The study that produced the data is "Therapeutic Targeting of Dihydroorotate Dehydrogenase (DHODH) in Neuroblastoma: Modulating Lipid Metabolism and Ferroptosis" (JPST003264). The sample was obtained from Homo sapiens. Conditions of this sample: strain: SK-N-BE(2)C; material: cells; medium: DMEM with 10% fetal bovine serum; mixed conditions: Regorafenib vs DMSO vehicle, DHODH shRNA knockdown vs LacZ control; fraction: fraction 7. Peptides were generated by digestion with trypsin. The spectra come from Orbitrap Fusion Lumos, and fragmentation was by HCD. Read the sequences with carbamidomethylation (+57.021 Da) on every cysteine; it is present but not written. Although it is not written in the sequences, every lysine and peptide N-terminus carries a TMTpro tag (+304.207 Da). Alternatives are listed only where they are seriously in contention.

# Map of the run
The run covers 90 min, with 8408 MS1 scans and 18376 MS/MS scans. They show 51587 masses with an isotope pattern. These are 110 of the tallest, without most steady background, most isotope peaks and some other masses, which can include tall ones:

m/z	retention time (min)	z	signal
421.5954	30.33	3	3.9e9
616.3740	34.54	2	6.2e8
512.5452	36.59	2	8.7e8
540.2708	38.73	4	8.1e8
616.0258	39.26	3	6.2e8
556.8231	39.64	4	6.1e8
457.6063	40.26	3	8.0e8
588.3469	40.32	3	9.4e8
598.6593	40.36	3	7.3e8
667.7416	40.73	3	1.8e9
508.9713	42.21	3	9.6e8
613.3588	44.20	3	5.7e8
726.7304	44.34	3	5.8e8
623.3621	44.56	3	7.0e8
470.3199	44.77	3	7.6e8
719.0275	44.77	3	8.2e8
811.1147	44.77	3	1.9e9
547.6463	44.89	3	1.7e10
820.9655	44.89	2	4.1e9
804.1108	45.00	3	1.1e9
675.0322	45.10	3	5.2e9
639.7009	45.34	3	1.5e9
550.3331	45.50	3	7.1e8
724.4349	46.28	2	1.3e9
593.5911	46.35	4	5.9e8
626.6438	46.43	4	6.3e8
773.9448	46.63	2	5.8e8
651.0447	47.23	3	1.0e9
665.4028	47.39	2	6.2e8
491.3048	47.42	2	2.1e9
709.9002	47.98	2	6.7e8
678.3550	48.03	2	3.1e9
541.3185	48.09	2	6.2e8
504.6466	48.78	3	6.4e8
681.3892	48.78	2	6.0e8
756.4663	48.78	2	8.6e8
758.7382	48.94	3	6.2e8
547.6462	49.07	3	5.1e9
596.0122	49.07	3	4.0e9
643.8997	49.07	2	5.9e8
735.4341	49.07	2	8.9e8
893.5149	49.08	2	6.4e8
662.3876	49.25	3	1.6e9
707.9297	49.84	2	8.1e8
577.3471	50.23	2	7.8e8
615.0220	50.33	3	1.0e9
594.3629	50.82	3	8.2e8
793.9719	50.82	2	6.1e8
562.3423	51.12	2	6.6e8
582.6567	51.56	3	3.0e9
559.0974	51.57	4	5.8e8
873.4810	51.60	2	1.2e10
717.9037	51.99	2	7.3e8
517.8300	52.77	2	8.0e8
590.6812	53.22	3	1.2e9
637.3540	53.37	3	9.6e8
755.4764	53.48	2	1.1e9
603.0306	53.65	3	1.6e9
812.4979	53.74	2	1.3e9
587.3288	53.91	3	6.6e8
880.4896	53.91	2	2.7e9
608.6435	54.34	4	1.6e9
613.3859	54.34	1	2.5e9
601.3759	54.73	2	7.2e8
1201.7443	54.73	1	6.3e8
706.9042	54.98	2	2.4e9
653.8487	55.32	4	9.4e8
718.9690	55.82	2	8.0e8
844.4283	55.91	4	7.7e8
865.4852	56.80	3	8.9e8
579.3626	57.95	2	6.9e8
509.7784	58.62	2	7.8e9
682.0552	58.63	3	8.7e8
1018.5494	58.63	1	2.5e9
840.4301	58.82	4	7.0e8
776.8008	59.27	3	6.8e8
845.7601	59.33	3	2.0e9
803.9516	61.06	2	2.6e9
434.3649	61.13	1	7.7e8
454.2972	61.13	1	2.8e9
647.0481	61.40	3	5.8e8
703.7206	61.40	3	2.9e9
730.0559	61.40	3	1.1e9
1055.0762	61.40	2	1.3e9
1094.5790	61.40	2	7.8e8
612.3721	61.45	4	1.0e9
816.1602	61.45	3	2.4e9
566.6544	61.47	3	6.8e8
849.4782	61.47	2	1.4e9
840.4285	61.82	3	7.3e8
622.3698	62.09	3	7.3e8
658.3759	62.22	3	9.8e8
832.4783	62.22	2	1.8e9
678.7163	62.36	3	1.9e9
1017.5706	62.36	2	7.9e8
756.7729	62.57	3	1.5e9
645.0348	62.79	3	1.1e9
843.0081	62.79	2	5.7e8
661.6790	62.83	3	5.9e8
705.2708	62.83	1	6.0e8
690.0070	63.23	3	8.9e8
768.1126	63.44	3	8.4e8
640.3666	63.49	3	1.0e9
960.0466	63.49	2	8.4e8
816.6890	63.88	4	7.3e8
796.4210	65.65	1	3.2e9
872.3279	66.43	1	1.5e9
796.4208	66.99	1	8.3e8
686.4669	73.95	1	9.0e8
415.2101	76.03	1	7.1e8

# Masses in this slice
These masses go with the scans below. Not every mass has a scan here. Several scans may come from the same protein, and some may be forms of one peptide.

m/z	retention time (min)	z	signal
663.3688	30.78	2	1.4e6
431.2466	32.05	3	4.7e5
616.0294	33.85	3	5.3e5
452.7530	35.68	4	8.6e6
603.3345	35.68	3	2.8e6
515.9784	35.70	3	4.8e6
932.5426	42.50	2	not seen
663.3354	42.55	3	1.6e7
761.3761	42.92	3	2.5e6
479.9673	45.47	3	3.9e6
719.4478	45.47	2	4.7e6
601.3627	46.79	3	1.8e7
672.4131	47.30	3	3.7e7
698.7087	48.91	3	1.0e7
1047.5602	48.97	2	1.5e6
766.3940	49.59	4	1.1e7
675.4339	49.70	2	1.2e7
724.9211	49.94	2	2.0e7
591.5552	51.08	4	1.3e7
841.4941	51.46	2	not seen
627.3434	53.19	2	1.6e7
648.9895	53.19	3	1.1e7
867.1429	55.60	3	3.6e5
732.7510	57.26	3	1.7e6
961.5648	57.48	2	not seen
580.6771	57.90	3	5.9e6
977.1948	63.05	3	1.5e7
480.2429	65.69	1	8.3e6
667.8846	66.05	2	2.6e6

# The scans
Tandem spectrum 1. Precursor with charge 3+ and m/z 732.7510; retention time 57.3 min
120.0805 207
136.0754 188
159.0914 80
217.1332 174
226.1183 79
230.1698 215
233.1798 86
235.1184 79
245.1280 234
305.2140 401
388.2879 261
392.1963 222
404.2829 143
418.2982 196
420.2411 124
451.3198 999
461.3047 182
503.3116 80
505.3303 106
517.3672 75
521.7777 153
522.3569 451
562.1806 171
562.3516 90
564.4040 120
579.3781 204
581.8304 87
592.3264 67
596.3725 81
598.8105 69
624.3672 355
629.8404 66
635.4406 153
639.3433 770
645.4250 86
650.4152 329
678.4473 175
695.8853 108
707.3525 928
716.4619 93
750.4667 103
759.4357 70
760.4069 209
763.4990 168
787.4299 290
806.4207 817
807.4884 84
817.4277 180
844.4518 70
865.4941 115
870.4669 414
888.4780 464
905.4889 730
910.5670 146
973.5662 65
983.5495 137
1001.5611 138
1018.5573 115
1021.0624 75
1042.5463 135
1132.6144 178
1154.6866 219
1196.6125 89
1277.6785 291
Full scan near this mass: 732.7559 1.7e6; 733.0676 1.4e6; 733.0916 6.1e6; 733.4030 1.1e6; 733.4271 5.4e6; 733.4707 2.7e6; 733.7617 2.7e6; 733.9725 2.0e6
Assignment: DTADVVHPFFLAQK (probable)
Protein: HAUS augmin-like complex subunit 2 (HAUS2, Q9NVX0)
Peak assignments:
120.0805: immonium F
305.2140: tag ion
392.1963: internal PFF
420.2411: b1
451.3198: y1
521.7777: b7^2
562.3516: y2-17
579.3781: y2
592.3264: b3
650.4152: y3
707.3525: b4
763.4990: y4
806.4207: b5
905.4889: b6
910.5670: y5
1042.5463: b7
1154.6866: y7

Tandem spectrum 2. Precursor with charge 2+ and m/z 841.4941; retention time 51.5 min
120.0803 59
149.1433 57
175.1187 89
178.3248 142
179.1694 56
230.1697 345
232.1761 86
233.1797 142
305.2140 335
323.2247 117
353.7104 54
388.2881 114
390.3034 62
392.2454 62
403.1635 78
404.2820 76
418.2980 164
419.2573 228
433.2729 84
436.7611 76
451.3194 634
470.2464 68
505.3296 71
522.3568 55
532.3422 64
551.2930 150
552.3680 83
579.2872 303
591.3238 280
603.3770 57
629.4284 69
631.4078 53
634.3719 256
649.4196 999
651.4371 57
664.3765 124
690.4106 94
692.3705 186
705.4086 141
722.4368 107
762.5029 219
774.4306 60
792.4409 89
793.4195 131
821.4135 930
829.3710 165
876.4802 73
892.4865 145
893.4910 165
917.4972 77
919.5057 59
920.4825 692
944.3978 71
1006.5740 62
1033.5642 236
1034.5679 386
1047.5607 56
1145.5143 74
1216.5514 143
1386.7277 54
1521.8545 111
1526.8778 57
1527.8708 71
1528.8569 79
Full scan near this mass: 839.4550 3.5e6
Assignment: NCLEVLPTK (secure)
Protein: E3 ubiquitin-protein ligase UBR5 (UBR5, O95071)
Peak assignments:
305.2140: tag ion
403.1635: internal CLE
419.2573: b1
451.3194: y1
551.2930: a2
552.3680: y2
579.2872: b2
631.4078: y3-18
649.4196: y3
664.3765: a3
692.3705: b3
762.5029: y4
793.4195: a4
821.4135: b4
892.4865: a5
893.4910: a5 M+1
920.4825: b5
1033.5642: b6

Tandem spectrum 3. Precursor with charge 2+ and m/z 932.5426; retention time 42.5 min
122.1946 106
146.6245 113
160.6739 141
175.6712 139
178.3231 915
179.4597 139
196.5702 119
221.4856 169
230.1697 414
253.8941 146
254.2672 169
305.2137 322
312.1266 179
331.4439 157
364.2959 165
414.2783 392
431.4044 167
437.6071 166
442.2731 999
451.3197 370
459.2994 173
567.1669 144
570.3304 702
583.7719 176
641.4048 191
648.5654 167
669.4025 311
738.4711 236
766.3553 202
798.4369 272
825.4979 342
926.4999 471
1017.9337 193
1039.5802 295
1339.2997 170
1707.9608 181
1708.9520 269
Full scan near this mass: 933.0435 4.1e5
Assignment: HQVEQLSSSLK (secure)
Protein: Nuclear mitotic apparatus protein 1 (NUMA1, Q14980)
Peak assignments:
305.2137: tag ion
414.2783: a1
442.2731: b1
451.3197: y1
570.3304: b2
641.4048: a3
669.4025: b3
738.4711: y4
798.4369: b4
825.4979: y5
926.4999: b5
1039.5802: b6

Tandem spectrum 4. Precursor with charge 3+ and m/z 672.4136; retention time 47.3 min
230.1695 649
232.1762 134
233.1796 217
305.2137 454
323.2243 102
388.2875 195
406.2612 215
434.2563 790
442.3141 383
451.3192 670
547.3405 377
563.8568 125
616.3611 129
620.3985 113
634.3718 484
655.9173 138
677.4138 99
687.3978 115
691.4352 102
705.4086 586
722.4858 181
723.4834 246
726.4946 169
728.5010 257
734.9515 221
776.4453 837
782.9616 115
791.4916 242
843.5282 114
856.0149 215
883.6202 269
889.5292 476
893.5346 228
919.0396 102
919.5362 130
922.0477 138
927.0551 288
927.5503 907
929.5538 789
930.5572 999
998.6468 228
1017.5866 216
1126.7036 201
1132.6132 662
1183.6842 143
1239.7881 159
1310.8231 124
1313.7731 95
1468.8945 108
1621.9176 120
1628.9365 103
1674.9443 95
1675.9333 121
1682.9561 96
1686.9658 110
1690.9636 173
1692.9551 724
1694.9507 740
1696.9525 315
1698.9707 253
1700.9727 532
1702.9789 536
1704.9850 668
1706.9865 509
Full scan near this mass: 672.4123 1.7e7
Assignment: ELSAALQDKK (secure)
Protein: Nuclear mitotic apparatus protein 1 (NUMA1, Q14980)
Peak assignments:
305.2137: tag ion
406.2612: a1
434.2563: b1
442.3141: y2^2
451.3192: y1
547.3405: b2
563.8568: y4^2
616.3611: b3-18
620.3985: y5^2
634.3718: b3
655.9173: y6^2
677.4138: a4
687.3978: b4-18
691.4352: y7^2
705.4086: b4
734.9515: y8^2
776.4453: b5
782.9616: b9^2
791.4916: y9^2
883.6202: y2
889.5292: b6
998.6468: y3
1017.5866: b7
1126.7036: y4
1132.6132: b8
1239.7881: y5
1310.8231: y6
1468.8945: y8

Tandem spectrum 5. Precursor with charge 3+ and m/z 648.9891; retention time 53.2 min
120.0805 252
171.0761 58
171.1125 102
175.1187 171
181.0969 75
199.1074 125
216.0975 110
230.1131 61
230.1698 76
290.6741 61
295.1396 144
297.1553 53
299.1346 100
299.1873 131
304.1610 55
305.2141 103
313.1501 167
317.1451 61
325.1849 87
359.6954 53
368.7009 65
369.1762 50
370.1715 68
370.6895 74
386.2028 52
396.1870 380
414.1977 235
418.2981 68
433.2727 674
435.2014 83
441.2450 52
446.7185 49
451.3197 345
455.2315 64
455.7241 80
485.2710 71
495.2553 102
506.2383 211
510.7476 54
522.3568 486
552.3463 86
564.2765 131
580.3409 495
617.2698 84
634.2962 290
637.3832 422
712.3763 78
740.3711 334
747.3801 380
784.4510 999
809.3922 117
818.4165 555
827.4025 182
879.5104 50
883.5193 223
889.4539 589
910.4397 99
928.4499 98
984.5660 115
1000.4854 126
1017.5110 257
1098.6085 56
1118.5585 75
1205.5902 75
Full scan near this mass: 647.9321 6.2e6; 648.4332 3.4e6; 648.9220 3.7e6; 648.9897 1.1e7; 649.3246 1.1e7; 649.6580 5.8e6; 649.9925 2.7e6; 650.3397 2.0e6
Assignment: QFCSTQAALQAMER (secure)
Protein: Nuclear mitotic apparatus protein 1 (NUMA1, Q14980)
Peak assignments:
120.0805: immonium F
175.1187: y1
230.1131: internal TQ
299.1346: internal STQ-18
304.1610: y2
305.2141: tag ion
317.1451: internal STQ
433.2727: b1
435.2014: y3
506.2383: y4
552.3463: a2
580.3409: b2
617.2698: y5-17
634.2962: y5
712.3763: a3
740.3711: b3
747.3801: y6
809.3922: b4-18
818.4165: y7
827.4025: b4
889.4539: y8
910.4397: b5-18
928.4499: b5
1000.4854: y9-17
1017.5110: y9
1118.5585: y10
1205.5902: y11

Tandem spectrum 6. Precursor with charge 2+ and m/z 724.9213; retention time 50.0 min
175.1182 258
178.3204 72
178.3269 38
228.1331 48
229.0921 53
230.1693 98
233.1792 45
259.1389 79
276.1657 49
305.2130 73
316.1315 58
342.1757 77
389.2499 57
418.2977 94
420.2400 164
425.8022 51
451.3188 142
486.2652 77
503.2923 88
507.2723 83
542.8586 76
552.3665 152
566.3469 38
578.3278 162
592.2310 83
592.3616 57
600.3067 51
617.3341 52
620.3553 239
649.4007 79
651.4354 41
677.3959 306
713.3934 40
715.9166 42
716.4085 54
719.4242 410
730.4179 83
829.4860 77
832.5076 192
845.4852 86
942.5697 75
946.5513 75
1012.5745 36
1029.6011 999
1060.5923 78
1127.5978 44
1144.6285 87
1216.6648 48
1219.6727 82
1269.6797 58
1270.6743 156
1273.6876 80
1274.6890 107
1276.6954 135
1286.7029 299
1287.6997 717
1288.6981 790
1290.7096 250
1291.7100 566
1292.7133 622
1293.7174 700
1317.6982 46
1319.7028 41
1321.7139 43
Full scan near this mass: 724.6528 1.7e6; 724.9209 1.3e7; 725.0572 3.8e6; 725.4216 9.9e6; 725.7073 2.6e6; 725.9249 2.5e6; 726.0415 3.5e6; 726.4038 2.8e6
Assignment: DSLVLNNITR (secure)
Protein: Ribosomal RNA processing protein 1 homolog A (RRP1, P56182)
Peak assignments:
175.1182: y1
259.1389: y2-17
276.1657: y2
305.2130: tag ion
342.1757: internal LNN
389.2499: y3
420.2400: b1
486.2652: y4-17
503.2923: y4
507.2723: b2
592.3616: a3
600.3067: y5-17
617.3341: y5
620.3553: b3
713.3934: y6-17
715.9166: p-18^2
716.4085: p-17^2
719.4242: b4
730.4179: y6
829.4860: y7
832.5076: b5
942.5697: y8
946.5513: b6
1012.5745: y9-17
1029.6011: y9
1060.5923: b7

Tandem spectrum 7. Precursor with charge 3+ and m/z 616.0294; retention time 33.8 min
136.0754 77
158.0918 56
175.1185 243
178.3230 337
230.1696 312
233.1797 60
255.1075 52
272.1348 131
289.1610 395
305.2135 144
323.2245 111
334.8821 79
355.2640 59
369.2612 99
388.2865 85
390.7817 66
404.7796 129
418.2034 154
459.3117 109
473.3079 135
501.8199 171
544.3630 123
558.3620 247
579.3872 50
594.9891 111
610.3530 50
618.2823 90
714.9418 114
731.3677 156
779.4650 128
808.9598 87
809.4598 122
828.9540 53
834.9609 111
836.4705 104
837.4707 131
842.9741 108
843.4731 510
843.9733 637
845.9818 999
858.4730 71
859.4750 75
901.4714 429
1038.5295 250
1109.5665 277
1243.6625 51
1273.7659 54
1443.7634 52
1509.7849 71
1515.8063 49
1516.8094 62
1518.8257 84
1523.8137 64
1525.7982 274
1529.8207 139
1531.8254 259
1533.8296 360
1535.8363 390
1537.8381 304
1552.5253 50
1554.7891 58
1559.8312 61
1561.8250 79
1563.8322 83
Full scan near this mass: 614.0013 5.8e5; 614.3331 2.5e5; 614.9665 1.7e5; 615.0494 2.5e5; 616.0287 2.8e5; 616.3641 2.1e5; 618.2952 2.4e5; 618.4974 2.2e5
Assignment: KAHGLLAEENR (secure)
Protein: Nuclear mitotic apparatus protein 1 (NUMA1, Q14980)
Peak assignments:
158.0918: y1-17
175.1185: y1
272.1348: y2-17
289.1610: y2
305.2135: tag ion
369.2612: b1^2
404.7796: b2^2
418.2034: y3
473.3079: b3^2
501.8199: b4^2
558.3620: b5^2
610.3530: p-17^3
618.2823: y5
714.9418: b8^2
731.3677: y6
779.4650: b9^2
901.4714: y8
1038.5295: y9
1109.5665: y10

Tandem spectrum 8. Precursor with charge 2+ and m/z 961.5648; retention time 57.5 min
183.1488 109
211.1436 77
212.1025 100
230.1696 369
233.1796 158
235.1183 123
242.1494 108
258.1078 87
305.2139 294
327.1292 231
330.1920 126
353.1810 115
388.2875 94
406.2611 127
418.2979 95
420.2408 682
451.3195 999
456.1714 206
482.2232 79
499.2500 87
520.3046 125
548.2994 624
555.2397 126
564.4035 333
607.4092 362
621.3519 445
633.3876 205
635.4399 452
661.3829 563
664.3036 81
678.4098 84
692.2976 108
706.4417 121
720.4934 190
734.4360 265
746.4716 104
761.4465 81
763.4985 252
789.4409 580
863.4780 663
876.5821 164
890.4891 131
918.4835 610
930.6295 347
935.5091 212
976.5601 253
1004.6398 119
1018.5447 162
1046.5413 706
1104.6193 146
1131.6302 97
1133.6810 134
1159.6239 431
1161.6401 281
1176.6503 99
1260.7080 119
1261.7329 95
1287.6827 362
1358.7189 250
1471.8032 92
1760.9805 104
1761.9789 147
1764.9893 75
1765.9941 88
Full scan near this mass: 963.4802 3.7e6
Assignment: DQLQEQLQALK (secure)
Protein: Nuclear mitotic apparatus protein 1 (NUMA1, Q14980)
Peak assignments:
242.1494: internal QL
258.1078: internal QE
305.2139: tag ion
420.2408: b1
451.3195: y1
499.2500: internal QLQE
520.3046: a2
548.2994: b2
564.4035: y2
633.3876: a3
635.4399: y3
661.3829: b3
746.4716: y4-17
761.4465: a4
763.4985: y4
789.4409: b4
876.5821: y5
890.4891: a5
918.4835: b5
1004.6398: y6
1018.5447: a6
1046.5413: b6
1131.6302: a7
1133.6810: y7
1159.6239: b7
1261.7329: y8
1287.6827: b8
1358.7189: b9
1471.8032: b10

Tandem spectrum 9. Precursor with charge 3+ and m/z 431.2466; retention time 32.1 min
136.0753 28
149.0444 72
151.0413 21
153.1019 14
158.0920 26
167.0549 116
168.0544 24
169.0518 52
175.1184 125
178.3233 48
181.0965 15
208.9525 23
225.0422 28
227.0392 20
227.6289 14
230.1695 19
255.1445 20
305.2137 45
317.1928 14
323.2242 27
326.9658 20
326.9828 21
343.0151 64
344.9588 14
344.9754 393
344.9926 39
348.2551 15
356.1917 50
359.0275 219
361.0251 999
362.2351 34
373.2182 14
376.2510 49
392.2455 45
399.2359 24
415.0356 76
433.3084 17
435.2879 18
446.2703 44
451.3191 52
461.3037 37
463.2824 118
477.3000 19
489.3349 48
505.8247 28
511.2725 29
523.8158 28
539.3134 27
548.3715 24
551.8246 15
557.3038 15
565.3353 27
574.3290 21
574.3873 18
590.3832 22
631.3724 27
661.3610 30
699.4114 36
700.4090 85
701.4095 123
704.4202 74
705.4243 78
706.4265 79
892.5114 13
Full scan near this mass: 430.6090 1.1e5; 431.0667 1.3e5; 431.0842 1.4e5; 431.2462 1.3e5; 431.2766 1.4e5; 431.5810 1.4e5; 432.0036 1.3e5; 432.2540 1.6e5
Assignment: SAPASQASLR (probable)
Protein: Nuclear mitotic apparatus protein 1 (NUMA1, Q14980)
Peak assignments:
158.0920: y1-17
175.1184: y1
305.2137: tag ion
392.2455: b1
435.2879: a2
446.2703: y4
463.2824: b2
557.3038: y5-17
574.3290: y5
631.3724: b4
661.3610: y6

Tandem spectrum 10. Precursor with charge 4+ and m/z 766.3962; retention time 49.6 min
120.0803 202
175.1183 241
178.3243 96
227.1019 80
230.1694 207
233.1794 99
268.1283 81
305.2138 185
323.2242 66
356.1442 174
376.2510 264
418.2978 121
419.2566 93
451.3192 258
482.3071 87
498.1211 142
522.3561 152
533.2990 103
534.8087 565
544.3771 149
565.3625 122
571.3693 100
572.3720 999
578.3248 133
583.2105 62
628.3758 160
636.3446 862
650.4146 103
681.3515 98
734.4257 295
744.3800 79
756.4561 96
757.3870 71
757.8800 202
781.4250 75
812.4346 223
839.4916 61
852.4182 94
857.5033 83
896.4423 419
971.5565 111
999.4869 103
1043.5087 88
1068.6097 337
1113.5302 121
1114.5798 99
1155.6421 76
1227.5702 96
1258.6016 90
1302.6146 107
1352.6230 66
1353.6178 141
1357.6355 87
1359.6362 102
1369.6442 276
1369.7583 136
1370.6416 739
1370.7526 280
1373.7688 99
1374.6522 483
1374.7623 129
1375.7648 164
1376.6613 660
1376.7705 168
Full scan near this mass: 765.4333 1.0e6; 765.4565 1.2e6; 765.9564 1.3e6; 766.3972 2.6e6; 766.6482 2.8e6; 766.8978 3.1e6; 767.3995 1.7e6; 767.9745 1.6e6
Assignment: APVPSTCSSTFPEELSPPSHQAK (secure)
Protein: Nuclear mitotic apparatus protein 1 (NUMA1, Q14980)
Peak assignments:
120.0803: immonium F
305.2138: tag ion
356.1442: internal PEE
376.2510: b1
451.3192: y1
522.3561: y2
534.8087: y7^2
544.3771: a3
572.3720: b3
578.3248: y8^2
650.4146: y3
756.4561: b5
812.4346: y12^2
839.4916: b6-18
857.5033: b6
896.4423: y22^3
971.5565: y6
1068.6097: y7
1155.6421: y8

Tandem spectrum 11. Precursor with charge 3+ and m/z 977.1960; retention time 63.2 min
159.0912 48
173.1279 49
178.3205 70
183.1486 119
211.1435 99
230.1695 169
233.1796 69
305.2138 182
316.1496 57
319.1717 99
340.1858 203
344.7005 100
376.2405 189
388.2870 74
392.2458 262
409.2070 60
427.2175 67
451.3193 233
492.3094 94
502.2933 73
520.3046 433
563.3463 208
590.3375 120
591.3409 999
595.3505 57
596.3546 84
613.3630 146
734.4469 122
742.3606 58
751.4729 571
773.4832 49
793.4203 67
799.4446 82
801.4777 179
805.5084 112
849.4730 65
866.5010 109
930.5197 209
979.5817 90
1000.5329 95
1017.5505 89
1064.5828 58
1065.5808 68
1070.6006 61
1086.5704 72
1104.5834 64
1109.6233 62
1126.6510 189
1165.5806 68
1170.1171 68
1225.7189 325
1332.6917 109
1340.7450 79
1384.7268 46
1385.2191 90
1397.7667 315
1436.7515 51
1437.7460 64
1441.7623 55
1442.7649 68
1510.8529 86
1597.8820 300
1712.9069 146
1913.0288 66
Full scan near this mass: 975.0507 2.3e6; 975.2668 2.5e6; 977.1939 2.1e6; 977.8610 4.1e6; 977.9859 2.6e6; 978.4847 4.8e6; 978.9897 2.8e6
Assignment: SQAPLESSLDSLGDVFLDSGRK (secure)
Protein: Nuclear mitotic apparatus protein 1 (NUMA1, Q14980)
Peak assignments:
183.1486: internal PL-28
211.1435: internal PL
305.2138: tag ion
316.1496: internal SLD
340.1858: internal PLE
376.2405: y4^2
392.2458: b1
427.2175: internal PLES
451.3193: y1
492.3094: a2
502.2933: b2-18
520.3046: b2
563.3463: a3
591.3409: b3
613.3630: y8^2
734.4469: y4-17
751.4729: y4
773.4832: a5
799.4446: y12^2
801.4777: b5
849.4730: y5-17
866.5010: y5
930.5197: b6
979.5817: y6
1000.5329: y16^2
1017.5505: b7
1086.5704: b8-18
1104.5834: b8
1109.6233: y7-17
1126.6510: y7
1170.1171: y19^2
1225.7189: y8
1332.6917: b10
1340.7450: y9
1397.7667: y10
1510.8529: y11
1597.8820: y12
1712.9069: y13
1913.0288: y15

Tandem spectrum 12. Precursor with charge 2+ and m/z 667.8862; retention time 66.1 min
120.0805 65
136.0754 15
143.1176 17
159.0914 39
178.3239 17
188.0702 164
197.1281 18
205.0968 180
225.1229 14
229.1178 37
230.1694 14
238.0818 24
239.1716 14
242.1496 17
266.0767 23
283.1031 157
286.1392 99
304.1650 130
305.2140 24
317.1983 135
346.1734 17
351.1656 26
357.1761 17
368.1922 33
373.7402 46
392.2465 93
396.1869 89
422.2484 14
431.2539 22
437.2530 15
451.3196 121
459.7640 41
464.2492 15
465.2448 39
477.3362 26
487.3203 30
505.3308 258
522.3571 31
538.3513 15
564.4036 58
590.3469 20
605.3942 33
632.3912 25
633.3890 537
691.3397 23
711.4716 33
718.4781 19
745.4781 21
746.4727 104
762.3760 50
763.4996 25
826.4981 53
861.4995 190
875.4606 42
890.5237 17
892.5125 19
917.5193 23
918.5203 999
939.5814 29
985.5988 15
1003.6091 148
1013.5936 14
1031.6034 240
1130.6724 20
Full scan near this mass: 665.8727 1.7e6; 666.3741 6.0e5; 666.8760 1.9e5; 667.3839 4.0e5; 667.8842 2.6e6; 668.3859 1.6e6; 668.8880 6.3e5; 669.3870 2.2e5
Assignment: SIQLDGLVW (secure)
Protein: Elongation factor 1-delta (EEF1D, P29692)
Peak assignments:
159.0914: immonium W
205.0968: y1
229.1178: internal LD
242.1496: internal IQ
286.1392: internal LDG
304.1650: y2
305.2140: tag ion
357.1761: internal QLD
392.2465: b1
477.3362: a2
487.3203: b2-18
505.3308: b2
605.3942: a3
633.3890: b3
718.4781: a4
746.4727: b4
861.4995: b5
890.5237: a6
918.5203: b6
1003.6091: a7
1013.5936: b7-18
1031.6034: b7
1130.6724: b8

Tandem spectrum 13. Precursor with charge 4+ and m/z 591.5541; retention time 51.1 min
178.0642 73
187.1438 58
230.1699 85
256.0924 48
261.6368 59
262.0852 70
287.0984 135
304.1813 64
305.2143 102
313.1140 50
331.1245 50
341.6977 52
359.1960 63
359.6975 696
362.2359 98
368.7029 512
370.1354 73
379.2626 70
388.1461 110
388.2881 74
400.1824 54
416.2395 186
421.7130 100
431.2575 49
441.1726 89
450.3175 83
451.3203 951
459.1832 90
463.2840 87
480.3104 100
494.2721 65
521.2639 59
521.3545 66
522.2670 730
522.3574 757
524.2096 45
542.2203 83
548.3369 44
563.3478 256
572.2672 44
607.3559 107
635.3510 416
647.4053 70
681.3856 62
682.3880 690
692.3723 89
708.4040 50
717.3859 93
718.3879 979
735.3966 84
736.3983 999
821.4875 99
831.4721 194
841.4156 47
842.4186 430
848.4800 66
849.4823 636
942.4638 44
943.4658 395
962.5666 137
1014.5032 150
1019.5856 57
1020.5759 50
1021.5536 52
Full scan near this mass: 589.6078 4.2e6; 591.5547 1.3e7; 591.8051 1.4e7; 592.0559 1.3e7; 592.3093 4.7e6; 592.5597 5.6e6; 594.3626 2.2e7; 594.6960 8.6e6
Assignment: GCITIIGGGDTATCCAK (secure)
Protein: Phosphoglycerate kinase 1 (PGK1, P00558)
Peak assignments:
262.0852: internal TC
287.0984: internal GGGD
305.2143: tag ion
331.1245: internal GGDT
341.6977: y3^2
362.2359: b1
421.7130: y4^2
451.3203: y1
494.2721: a2
522.2670: b2
522.3574: y2
607.3559: a3
635.3510: b3
682.3880: y3
708.4040: a4
718.3879: b4-18
736.3983: b4
821.4875: a5
831.4721: b5-18
842.4186: y4
849.4823: b5
943.4658: y5
962.5666: b6
1014.5032: y6
1019.5856: b7

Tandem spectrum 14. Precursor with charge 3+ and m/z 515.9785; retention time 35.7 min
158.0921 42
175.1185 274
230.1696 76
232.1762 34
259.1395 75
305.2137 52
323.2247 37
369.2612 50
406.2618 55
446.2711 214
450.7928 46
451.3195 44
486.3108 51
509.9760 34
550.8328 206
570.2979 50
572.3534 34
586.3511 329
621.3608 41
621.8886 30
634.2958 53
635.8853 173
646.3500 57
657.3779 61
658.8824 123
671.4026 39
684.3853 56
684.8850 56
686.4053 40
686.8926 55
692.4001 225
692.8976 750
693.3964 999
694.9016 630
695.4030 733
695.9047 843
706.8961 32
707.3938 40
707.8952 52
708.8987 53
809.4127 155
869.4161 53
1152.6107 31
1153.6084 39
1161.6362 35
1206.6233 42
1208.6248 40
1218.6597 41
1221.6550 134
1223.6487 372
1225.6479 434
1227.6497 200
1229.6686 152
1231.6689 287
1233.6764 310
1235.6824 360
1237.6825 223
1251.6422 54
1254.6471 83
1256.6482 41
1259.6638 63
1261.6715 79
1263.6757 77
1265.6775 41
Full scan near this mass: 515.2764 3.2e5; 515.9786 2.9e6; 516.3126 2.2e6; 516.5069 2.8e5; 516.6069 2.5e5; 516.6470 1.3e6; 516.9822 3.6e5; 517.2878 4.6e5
Assignment: KYAEAVTR (secure)
Protein: Phosphoglycerate kinase 1 (PGK1, P00558)
Peak assignments:
158.0921: y1-17
175.1185: y1
259.1395: y2-17
305.2137: tag ion
369.2612: b1^2
446.2711: y4
450.7928: b2^2
486.3108: b3^2
509.9760: p-18^3
550.8328: b4^2
586.3511: b5^2
635.8853: b6^2
646.3500: y6
686.4053: b7^2
809.4127: y7

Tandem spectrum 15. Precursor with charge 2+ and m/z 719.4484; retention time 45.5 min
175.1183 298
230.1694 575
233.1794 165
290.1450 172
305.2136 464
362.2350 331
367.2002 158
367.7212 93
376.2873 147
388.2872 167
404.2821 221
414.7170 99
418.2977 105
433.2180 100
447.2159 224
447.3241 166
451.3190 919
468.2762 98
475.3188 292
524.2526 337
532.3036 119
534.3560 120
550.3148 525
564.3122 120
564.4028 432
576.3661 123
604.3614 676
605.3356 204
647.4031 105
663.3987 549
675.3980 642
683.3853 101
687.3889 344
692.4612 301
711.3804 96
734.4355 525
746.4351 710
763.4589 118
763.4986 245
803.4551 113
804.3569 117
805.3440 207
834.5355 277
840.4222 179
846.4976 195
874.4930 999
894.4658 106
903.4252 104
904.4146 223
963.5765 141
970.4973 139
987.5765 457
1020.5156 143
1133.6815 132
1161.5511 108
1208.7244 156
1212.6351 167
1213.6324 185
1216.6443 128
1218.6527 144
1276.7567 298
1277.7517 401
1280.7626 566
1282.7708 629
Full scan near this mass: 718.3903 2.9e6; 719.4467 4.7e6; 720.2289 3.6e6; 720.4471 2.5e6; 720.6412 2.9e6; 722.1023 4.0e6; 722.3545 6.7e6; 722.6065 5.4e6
Assignment: GLEAAQIK (secure)
Protein: Nuclear mitotic apparatus protein 1 (NUMA1, Q14980)
Peak assignments:
305.2136: tag ion
362.2350: b1
447.3241: a2
451.3190: y1
475.3188: b2
564.4028: y2
576.3661: a3
604.3614: b3
647.4031: a4
675.3980: b4
692.4612: y3
746.4351: b5
763.4986: y4
834.5355: y5
846.4976: a6
874.4930: b6
963.5765: y6
987.5765: b7

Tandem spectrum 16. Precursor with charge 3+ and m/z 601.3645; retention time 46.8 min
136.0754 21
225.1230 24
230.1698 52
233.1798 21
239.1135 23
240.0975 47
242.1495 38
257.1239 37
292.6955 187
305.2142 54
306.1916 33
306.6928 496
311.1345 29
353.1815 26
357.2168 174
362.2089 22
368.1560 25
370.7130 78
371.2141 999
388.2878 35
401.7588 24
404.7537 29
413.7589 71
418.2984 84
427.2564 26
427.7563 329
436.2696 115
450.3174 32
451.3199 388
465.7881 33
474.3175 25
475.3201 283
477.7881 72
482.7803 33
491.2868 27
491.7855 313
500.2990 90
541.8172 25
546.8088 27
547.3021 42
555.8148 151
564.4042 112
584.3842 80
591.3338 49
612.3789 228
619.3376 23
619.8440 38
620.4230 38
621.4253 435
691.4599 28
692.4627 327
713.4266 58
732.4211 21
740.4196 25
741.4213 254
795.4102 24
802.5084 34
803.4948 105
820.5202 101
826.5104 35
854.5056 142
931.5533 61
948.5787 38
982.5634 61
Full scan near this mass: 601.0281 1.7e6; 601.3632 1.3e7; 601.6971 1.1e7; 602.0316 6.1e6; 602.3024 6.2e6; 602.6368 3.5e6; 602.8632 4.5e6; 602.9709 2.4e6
Assignment: LGHELQQAGLK (secure)
Protein: Nuclear mitotic apparatus protein 1 (NUMA1, Q14980)
Peak assignments:
242.1495: internal LQ
257.1239: internal QQ
305.2142: tag ion
306.6928: b3^2
362.2089: b4-18^2
371.2141: b4^2
418.2984: b1
427.7563: b5^2
451.3199: y1
475.3201: b2
482.7803: b6-18^2
491.7855: b6^2
546.8088: b7-18^2
547.3021: b7-17^2
555.8148: b7^2
564.4042: y2
584.3842: a3
591.3338: b8^2
612.3789: b3
619.8440: b9^2
621.4253: y3
692.4627: y4
713.4266: a4
741.4213: b4
803.4948: y5-17
820.5202: y5
826.5104: a5
854.5056: b5
931.5533: y6-17
948.5787: y6
982.5634: b6

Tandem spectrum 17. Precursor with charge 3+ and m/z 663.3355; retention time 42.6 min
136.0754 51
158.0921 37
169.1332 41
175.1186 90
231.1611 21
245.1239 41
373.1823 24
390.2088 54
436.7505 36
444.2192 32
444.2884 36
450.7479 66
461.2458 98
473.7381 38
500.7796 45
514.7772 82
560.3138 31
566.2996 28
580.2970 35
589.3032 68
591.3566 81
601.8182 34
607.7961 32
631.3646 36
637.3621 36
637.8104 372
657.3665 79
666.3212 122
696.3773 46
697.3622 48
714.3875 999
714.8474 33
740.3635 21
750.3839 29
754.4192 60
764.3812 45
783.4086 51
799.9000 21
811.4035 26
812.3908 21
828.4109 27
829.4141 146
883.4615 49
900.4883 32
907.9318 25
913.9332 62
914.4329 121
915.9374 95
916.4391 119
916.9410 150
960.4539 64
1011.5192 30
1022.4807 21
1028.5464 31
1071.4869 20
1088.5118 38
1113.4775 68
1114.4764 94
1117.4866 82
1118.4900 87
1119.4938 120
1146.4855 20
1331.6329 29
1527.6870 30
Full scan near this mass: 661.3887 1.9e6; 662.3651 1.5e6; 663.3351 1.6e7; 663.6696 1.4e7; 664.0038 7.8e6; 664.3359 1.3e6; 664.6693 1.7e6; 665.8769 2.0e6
Assignment: RFYEQMN[Deamidated]GPVAGASR (secure)
Protein: Elongation factor 1-delta (EEF1D, P29692)
Peak assignments:
136.0754: immonium Y
158.0921: y1-17
175.1186: y1
231.1611: b1^2
245.1239: y2-17
373.1823: y4-17
390.2088: y4
444.2192: y5-17
450.7479: b4^2
461.2458: y5
514.7772: b5^2
560.3138: y6
580.2970: b6^2
591.3566: b2-17
637.8104: b7^2
657.3665: y7
666.3212: b8^2
696.3773: y8-18
697.3622: y8-17
714.3875: y8
714.8474: b9^2
754.4192: b3-17
764.3812: b10^2
799.9000: b11^2
811.4035: y9-18
812.3908: y9-17
828.4109: b12^2
829.4141: y9
883.4615: b4-17
900.4883: b4
960.4539: y10
1011.5192: b5-17
1028.5464: b5
1071.4869: y11-17
1088.5118: y11
1331.6329: b8
1527.6870: y14

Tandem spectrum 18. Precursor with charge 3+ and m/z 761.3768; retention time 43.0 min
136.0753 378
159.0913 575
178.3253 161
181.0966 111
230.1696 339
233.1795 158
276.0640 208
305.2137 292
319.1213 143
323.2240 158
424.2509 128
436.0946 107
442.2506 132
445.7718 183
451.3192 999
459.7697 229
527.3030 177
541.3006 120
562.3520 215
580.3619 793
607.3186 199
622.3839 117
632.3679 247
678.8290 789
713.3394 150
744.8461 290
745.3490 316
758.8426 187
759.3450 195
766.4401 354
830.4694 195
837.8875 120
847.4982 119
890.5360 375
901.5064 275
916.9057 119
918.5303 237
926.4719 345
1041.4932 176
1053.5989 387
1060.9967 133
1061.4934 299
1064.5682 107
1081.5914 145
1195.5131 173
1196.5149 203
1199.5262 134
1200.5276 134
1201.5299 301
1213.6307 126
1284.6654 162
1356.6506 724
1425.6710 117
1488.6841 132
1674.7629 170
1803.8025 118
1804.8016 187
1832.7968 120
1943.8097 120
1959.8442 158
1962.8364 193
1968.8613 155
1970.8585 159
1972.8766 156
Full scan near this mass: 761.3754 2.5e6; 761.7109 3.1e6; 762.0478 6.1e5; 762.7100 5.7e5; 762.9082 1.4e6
Assignment: RTSPTAYCDCWEK (secure)
Protein: E3 ubiquitin-protein ligase UBR5 (UBR5, O95071)
Peak assignments:
136.0753: immonium Y
159.0913: immonium W
276.0640: internal CD
305.2137: tag ion
424.2509: b5^2
436.0946: internal CDC
451.3192: y1
459.7697: b6^2
541.3006: b7^2
562.3520: y2-18
580.3619: y2
632.3679: b3-17
678.8290: b9^2
758.8426: b10^2
759.3450: b10^2 M+1
766.4401: y3
830.4694: b5-17
847.4982: b5
890.5360: a6
901.5064: b6-17
918.5303: b6
926.4719: y4
1041.4932: y5
1053.5989: a7
1064.5682: b7-17
1081.5914: b7
1201.5299: y6
1356.6506: b9
1803.8025: y12-18
1804.8016: y12-18 M+1

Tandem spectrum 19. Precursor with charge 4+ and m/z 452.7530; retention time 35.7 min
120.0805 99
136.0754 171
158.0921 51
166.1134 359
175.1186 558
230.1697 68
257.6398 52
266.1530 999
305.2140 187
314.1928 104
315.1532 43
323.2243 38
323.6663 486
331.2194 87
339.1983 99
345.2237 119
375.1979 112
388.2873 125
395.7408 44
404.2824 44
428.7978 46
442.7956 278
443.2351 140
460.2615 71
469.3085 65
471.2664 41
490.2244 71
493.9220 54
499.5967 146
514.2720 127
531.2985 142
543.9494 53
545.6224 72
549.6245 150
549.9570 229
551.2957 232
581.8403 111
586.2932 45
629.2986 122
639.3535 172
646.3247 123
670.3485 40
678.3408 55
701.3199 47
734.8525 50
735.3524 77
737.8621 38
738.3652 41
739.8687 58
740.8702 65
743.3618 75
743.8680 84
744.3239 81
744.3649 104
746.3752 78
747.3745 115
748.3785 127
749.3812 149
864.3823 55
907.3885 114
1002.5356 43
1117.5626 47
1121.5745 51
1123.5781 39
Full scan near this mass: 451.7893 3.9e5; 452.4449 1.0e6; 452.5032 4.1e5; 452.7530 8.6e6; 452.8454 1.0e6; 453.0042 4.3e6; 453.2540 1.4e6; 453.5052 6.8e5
Assignment: FKYDDAERR (secure)
Protein: Elongation factor 1-delta (EEF1D, P29692)
Peak assignments:
120.0805: immonium F
136.0754: immonium Y
158.0921: y1-17
166.1134: y2^2
175.1186: y1
257.6398: y4-17^2
266.1530: y4^2
305.2140: tag ion
314.1928: y2-17
315.1532: y5-17^2
323.6663: y5^2
331.2194: y2
442.7956: b2^2
443.2351: y3-17
460.2615: y3
514.2720: y4-17
531.2985: y4
581.8403: b4^2
629.2986: y5-17
639.3535: b5^2
646.3247: y5
670.3485: y8-17^2
744.3239: y6-17
907.3885: y7-17

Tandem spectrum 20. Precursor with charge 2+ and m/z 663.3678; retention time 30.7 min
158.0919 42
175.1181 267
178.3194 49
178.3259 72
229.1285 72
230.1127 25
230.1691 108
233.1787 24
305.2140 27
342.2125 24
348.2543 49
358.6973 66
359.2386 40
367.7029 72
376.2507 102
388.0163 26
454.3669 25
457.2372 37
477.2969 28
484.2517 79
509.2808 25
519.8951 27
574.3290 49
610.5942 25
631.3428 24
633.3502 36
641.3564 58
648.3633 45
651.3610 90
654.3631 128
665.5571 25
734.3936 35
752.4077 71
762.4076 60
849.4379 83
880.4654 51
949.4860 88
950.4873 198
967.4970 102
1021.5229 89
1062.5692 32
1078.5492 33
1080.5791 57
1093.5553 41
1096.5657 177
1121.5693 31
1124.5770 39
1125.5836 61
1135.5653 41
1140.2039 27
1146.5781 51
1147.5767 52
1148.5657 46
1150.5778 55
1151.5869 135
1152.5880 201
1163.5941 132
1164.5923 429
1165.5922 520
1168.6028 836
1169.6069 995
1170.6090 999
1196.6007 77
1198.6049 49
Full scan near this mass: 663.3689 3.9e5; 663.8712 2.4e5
Assignment: ATSSTQSLAR (secure)
Protein: Nuclear mitotic apparatus protein 1 (NUMA1, Q14980)
Peak assignments:
158.0919: y1-17
175.1181: y1
229.1285: y2-17
305.2140: tag ion
342.2125: y3-17
348.2543: a1
359.2386: y3
376.2507: b1
477.2969: b2
574.3290: y5
633.3502: b4-18
651.3610: b4
654.3631: p-18^2
734.3936: b5-18
752.4077: b5
762.4076: y7
849.4379: y8
880.4654: b6
949.4860: b7-18
950.4873: y9
967.4970: b7
1062.5692: b8-18
1080.5791: b8

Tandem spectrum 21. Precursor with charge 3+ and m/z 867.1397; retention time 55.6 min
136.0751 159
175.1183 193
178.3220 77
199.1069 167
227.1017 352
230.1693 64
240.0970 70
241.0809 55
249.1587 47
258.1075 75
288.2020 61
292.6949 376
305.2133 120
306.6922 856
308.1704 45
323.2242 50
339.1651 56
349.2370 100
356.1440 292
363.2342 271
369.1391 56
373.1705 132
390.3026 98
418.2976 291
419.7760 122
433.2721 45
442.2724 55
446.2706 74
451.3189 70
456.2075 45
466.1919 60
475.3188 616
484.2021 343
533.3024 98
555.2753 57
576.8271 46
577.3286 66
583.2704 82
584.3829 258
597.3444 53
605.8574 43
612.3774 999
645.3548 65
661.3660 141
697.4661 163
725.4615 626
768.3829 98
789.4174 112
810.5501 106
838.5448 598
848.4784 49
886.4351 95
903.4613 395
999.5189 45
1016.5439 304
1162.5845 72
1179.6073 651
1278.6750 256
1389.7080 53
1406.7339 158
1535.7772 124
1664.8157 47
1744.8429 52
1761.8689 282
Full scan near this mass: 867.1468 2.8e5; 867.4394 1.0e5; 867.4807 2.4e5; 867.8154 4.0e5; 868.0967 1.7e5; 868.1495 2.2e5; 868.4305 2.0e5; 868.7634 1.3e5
Assignment: IGHLLPEEQVYLNQQSGTIR (secure)
Protein: E3 ubiquitin-protein ligase UBR5 (UBR5, O95071)
Peak assignments:
136.0751: immonium Y
175.1183: y1
199.1069: internal PE-28
227.1017: internal PE
240.0970: internal EQ-18
258.1075: internal EQ
288.2020: y2
305.2133: tag ion
306.6922: b3^2
308.1704: internal GHL
356.1440: internal PEE
363.2342: b4^2
390.3026: a1
418.2976: b1
419.7760: b5^2
446.2706: y4
475.3188: b2
484.2021: internal PEEQ
533.3024: y5
583.2704: internal PEEQV
584.3829: a3
597.3444: b8^2
612.3774: b3
661.3660: y6
697.4661: a4
725.4615: b4
789.4174: y7
810.5501: a5
838.5448: b5
886.4351: y8-17
903.4613: y8
999.5189: y9-17
1016.5439: y9
1162.5845: y10-17
1179.6073: y10
1278.6750: y11
1389.7080: y12-17
1406.7339: y12
1535.7772: y13
1664.8157: y14
1744.8429: y15-17
1761.8689: y15

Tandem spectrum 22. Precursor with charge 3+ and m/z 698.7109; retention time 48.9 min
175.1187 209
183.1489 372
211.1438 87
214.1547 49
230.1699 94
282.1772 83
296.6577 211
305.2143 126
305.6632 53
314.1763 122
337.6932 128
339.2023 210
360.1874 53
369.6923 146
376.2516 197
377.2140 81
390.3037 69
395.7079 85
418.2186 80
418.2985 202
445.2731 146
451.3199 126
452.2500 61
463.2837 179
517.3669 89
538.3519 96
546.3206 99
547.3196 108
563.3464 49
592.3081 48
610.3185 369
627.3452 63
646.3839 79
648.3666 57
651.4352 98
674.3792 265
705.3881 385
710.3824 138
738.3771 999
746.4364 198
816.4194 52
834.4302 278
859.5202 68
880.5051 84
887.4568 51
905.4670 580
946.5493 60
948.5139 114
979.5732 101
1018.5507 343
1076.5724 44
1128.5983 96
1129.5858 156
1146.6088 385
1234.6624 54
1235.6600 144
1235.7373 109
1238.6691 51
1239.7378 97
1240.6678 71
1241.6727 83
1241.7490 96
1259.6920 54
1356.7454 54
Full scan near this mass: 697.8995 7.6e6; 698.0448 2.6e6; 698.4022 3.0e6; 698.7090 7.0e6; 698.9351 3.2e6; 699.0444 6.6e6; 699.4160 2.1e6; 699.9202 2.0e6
Assignment: ASM[Oxidation]QPIQIAEGTGITTR (secure)
Protein: Nuclear mitotic apparatus protein 1 (NUMA1, Q14980)
Peak assignments:
175.1187: y1
183.1489: internal PI-28
211.1438: internal PI
305.2143: tag ion
339.2023: internal QPI
360.1874: y3-17
376.2516: b1
377.2140: y3
445.2731: b2-18
463.2837: b2
546.3206: b3-64
547.3196: y5
592.3081: b3-18
610.3185: b3
648.3666: y6
674.3792: b4-64
705.3881: y7
710.3824: a4
738.3771: b4
816.4194: y15^2
834.4302: y8
887.4568: y9-18
905.4670: y9
948.5139: b6
1018.5507: y10
1076.5724: b7
1128.5983: y11-18
1129.5858: y11-17
1146.6088: y11
1241.6727: y12-18
1259.6920: y12
1356.7454: y13

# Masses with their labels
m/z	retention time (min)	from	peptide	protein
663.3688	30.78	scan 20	ATSSTQSLAR	NUMA1
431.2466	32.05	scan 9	SAPASQASLR	NUMA1
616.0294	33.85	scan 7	KAHGLLAEENR	NUMA1
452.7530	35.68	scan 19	FKYDDAERR	EEF1D
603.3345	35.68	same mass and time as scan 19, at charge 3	FKYDDAERR	EEF1D
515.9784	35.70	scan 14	KYAEAVTR	PGK1
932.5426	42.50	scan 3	HQVEQLSSSLK	NUMA1
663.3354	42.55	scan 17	RFYEQMN[Deamidated]GPVAGASR	EEF1D
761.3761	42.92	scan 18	RTSPTAYCDCWEK	UBR5
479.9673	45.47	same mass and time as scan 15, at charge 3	GLEAAQIK	NUMA1
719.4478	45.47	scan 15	GLEAAQIK	NUMA1
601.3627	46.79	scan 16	LGHELQQAGLK	NUMA1
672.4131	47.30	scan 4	ELSAALQDKK	NUMA1
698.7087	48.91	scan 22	ASM[Oxidation]QPIQIAEGTGITTR	NUMA1
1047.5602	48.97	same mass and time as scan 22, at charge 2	ASM[Oxidation]QPIQIAEGTGITTR	NUMA1
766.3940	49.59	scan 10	APVPSTCSSTFPEELSPPSHQAK	NUMA1
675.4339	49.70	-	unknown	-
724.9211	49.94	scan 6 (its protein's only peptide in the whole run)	DSLVLNNITR	RRP1 (rests on one peptide)
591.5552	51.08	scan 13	GCITIIGGGDTATCCAK	PGK1
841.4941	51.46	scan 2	NCLEVLPTK	UBR5
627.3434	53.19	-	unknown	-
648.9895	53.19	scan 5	QFCSTQAALQAMER	NUMA1
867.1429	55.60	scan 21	IGHLLPEEQVYLNQQSGTIR	UBR5
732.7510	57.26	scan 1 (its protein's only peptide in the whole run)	DTADVVHPFFLAQK	HAUS2 (rests on one peptide)
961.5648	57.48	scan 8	DQLQEQLQALK	NUMA1
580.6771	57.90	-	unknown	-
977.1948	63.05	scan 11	SQAPLESSLDSLGDVFLDSGRK	NUMA1
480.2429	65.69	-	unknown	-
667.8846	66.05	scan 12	SIQLDGLVW	EEF1D

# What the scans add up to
- Scans 2, 18 and 21: 3 peptides of E3 ubiquitin-protein ligase UBR5 (UBR5, O95071). These scans cover residues 1225-1237, 1360-1379 and 2093-2101 of its 2799 residues.
- Scans 3, 4, 5, 7, 8, 9, 10, 11, 15, 16, 20 and 22: 12 peptides of Nuclear mitotic apparatus protein 1 (NUMA1, Q14980). These scans cover residues 154-176, 365-374, 551-561, 698-708, 959-972, 1071-1078, 1442-1452, 1655-1665, 1782-1803, 1840-1859 and 1968-1984 of its 2115 residues.
- Scans 12, 17 and 19: 3 peptides of Elongation factor 1-delta (EEF1D, P29692). These scans cover residues 16-38 and 220-228 of its 281 residues.
- Scans 13 and 14: 2 peptides of Phosphoglycerate kinase 1 (PGK1, P00558). These scans cover residues 323-330 and 366-382 of its 417 residues.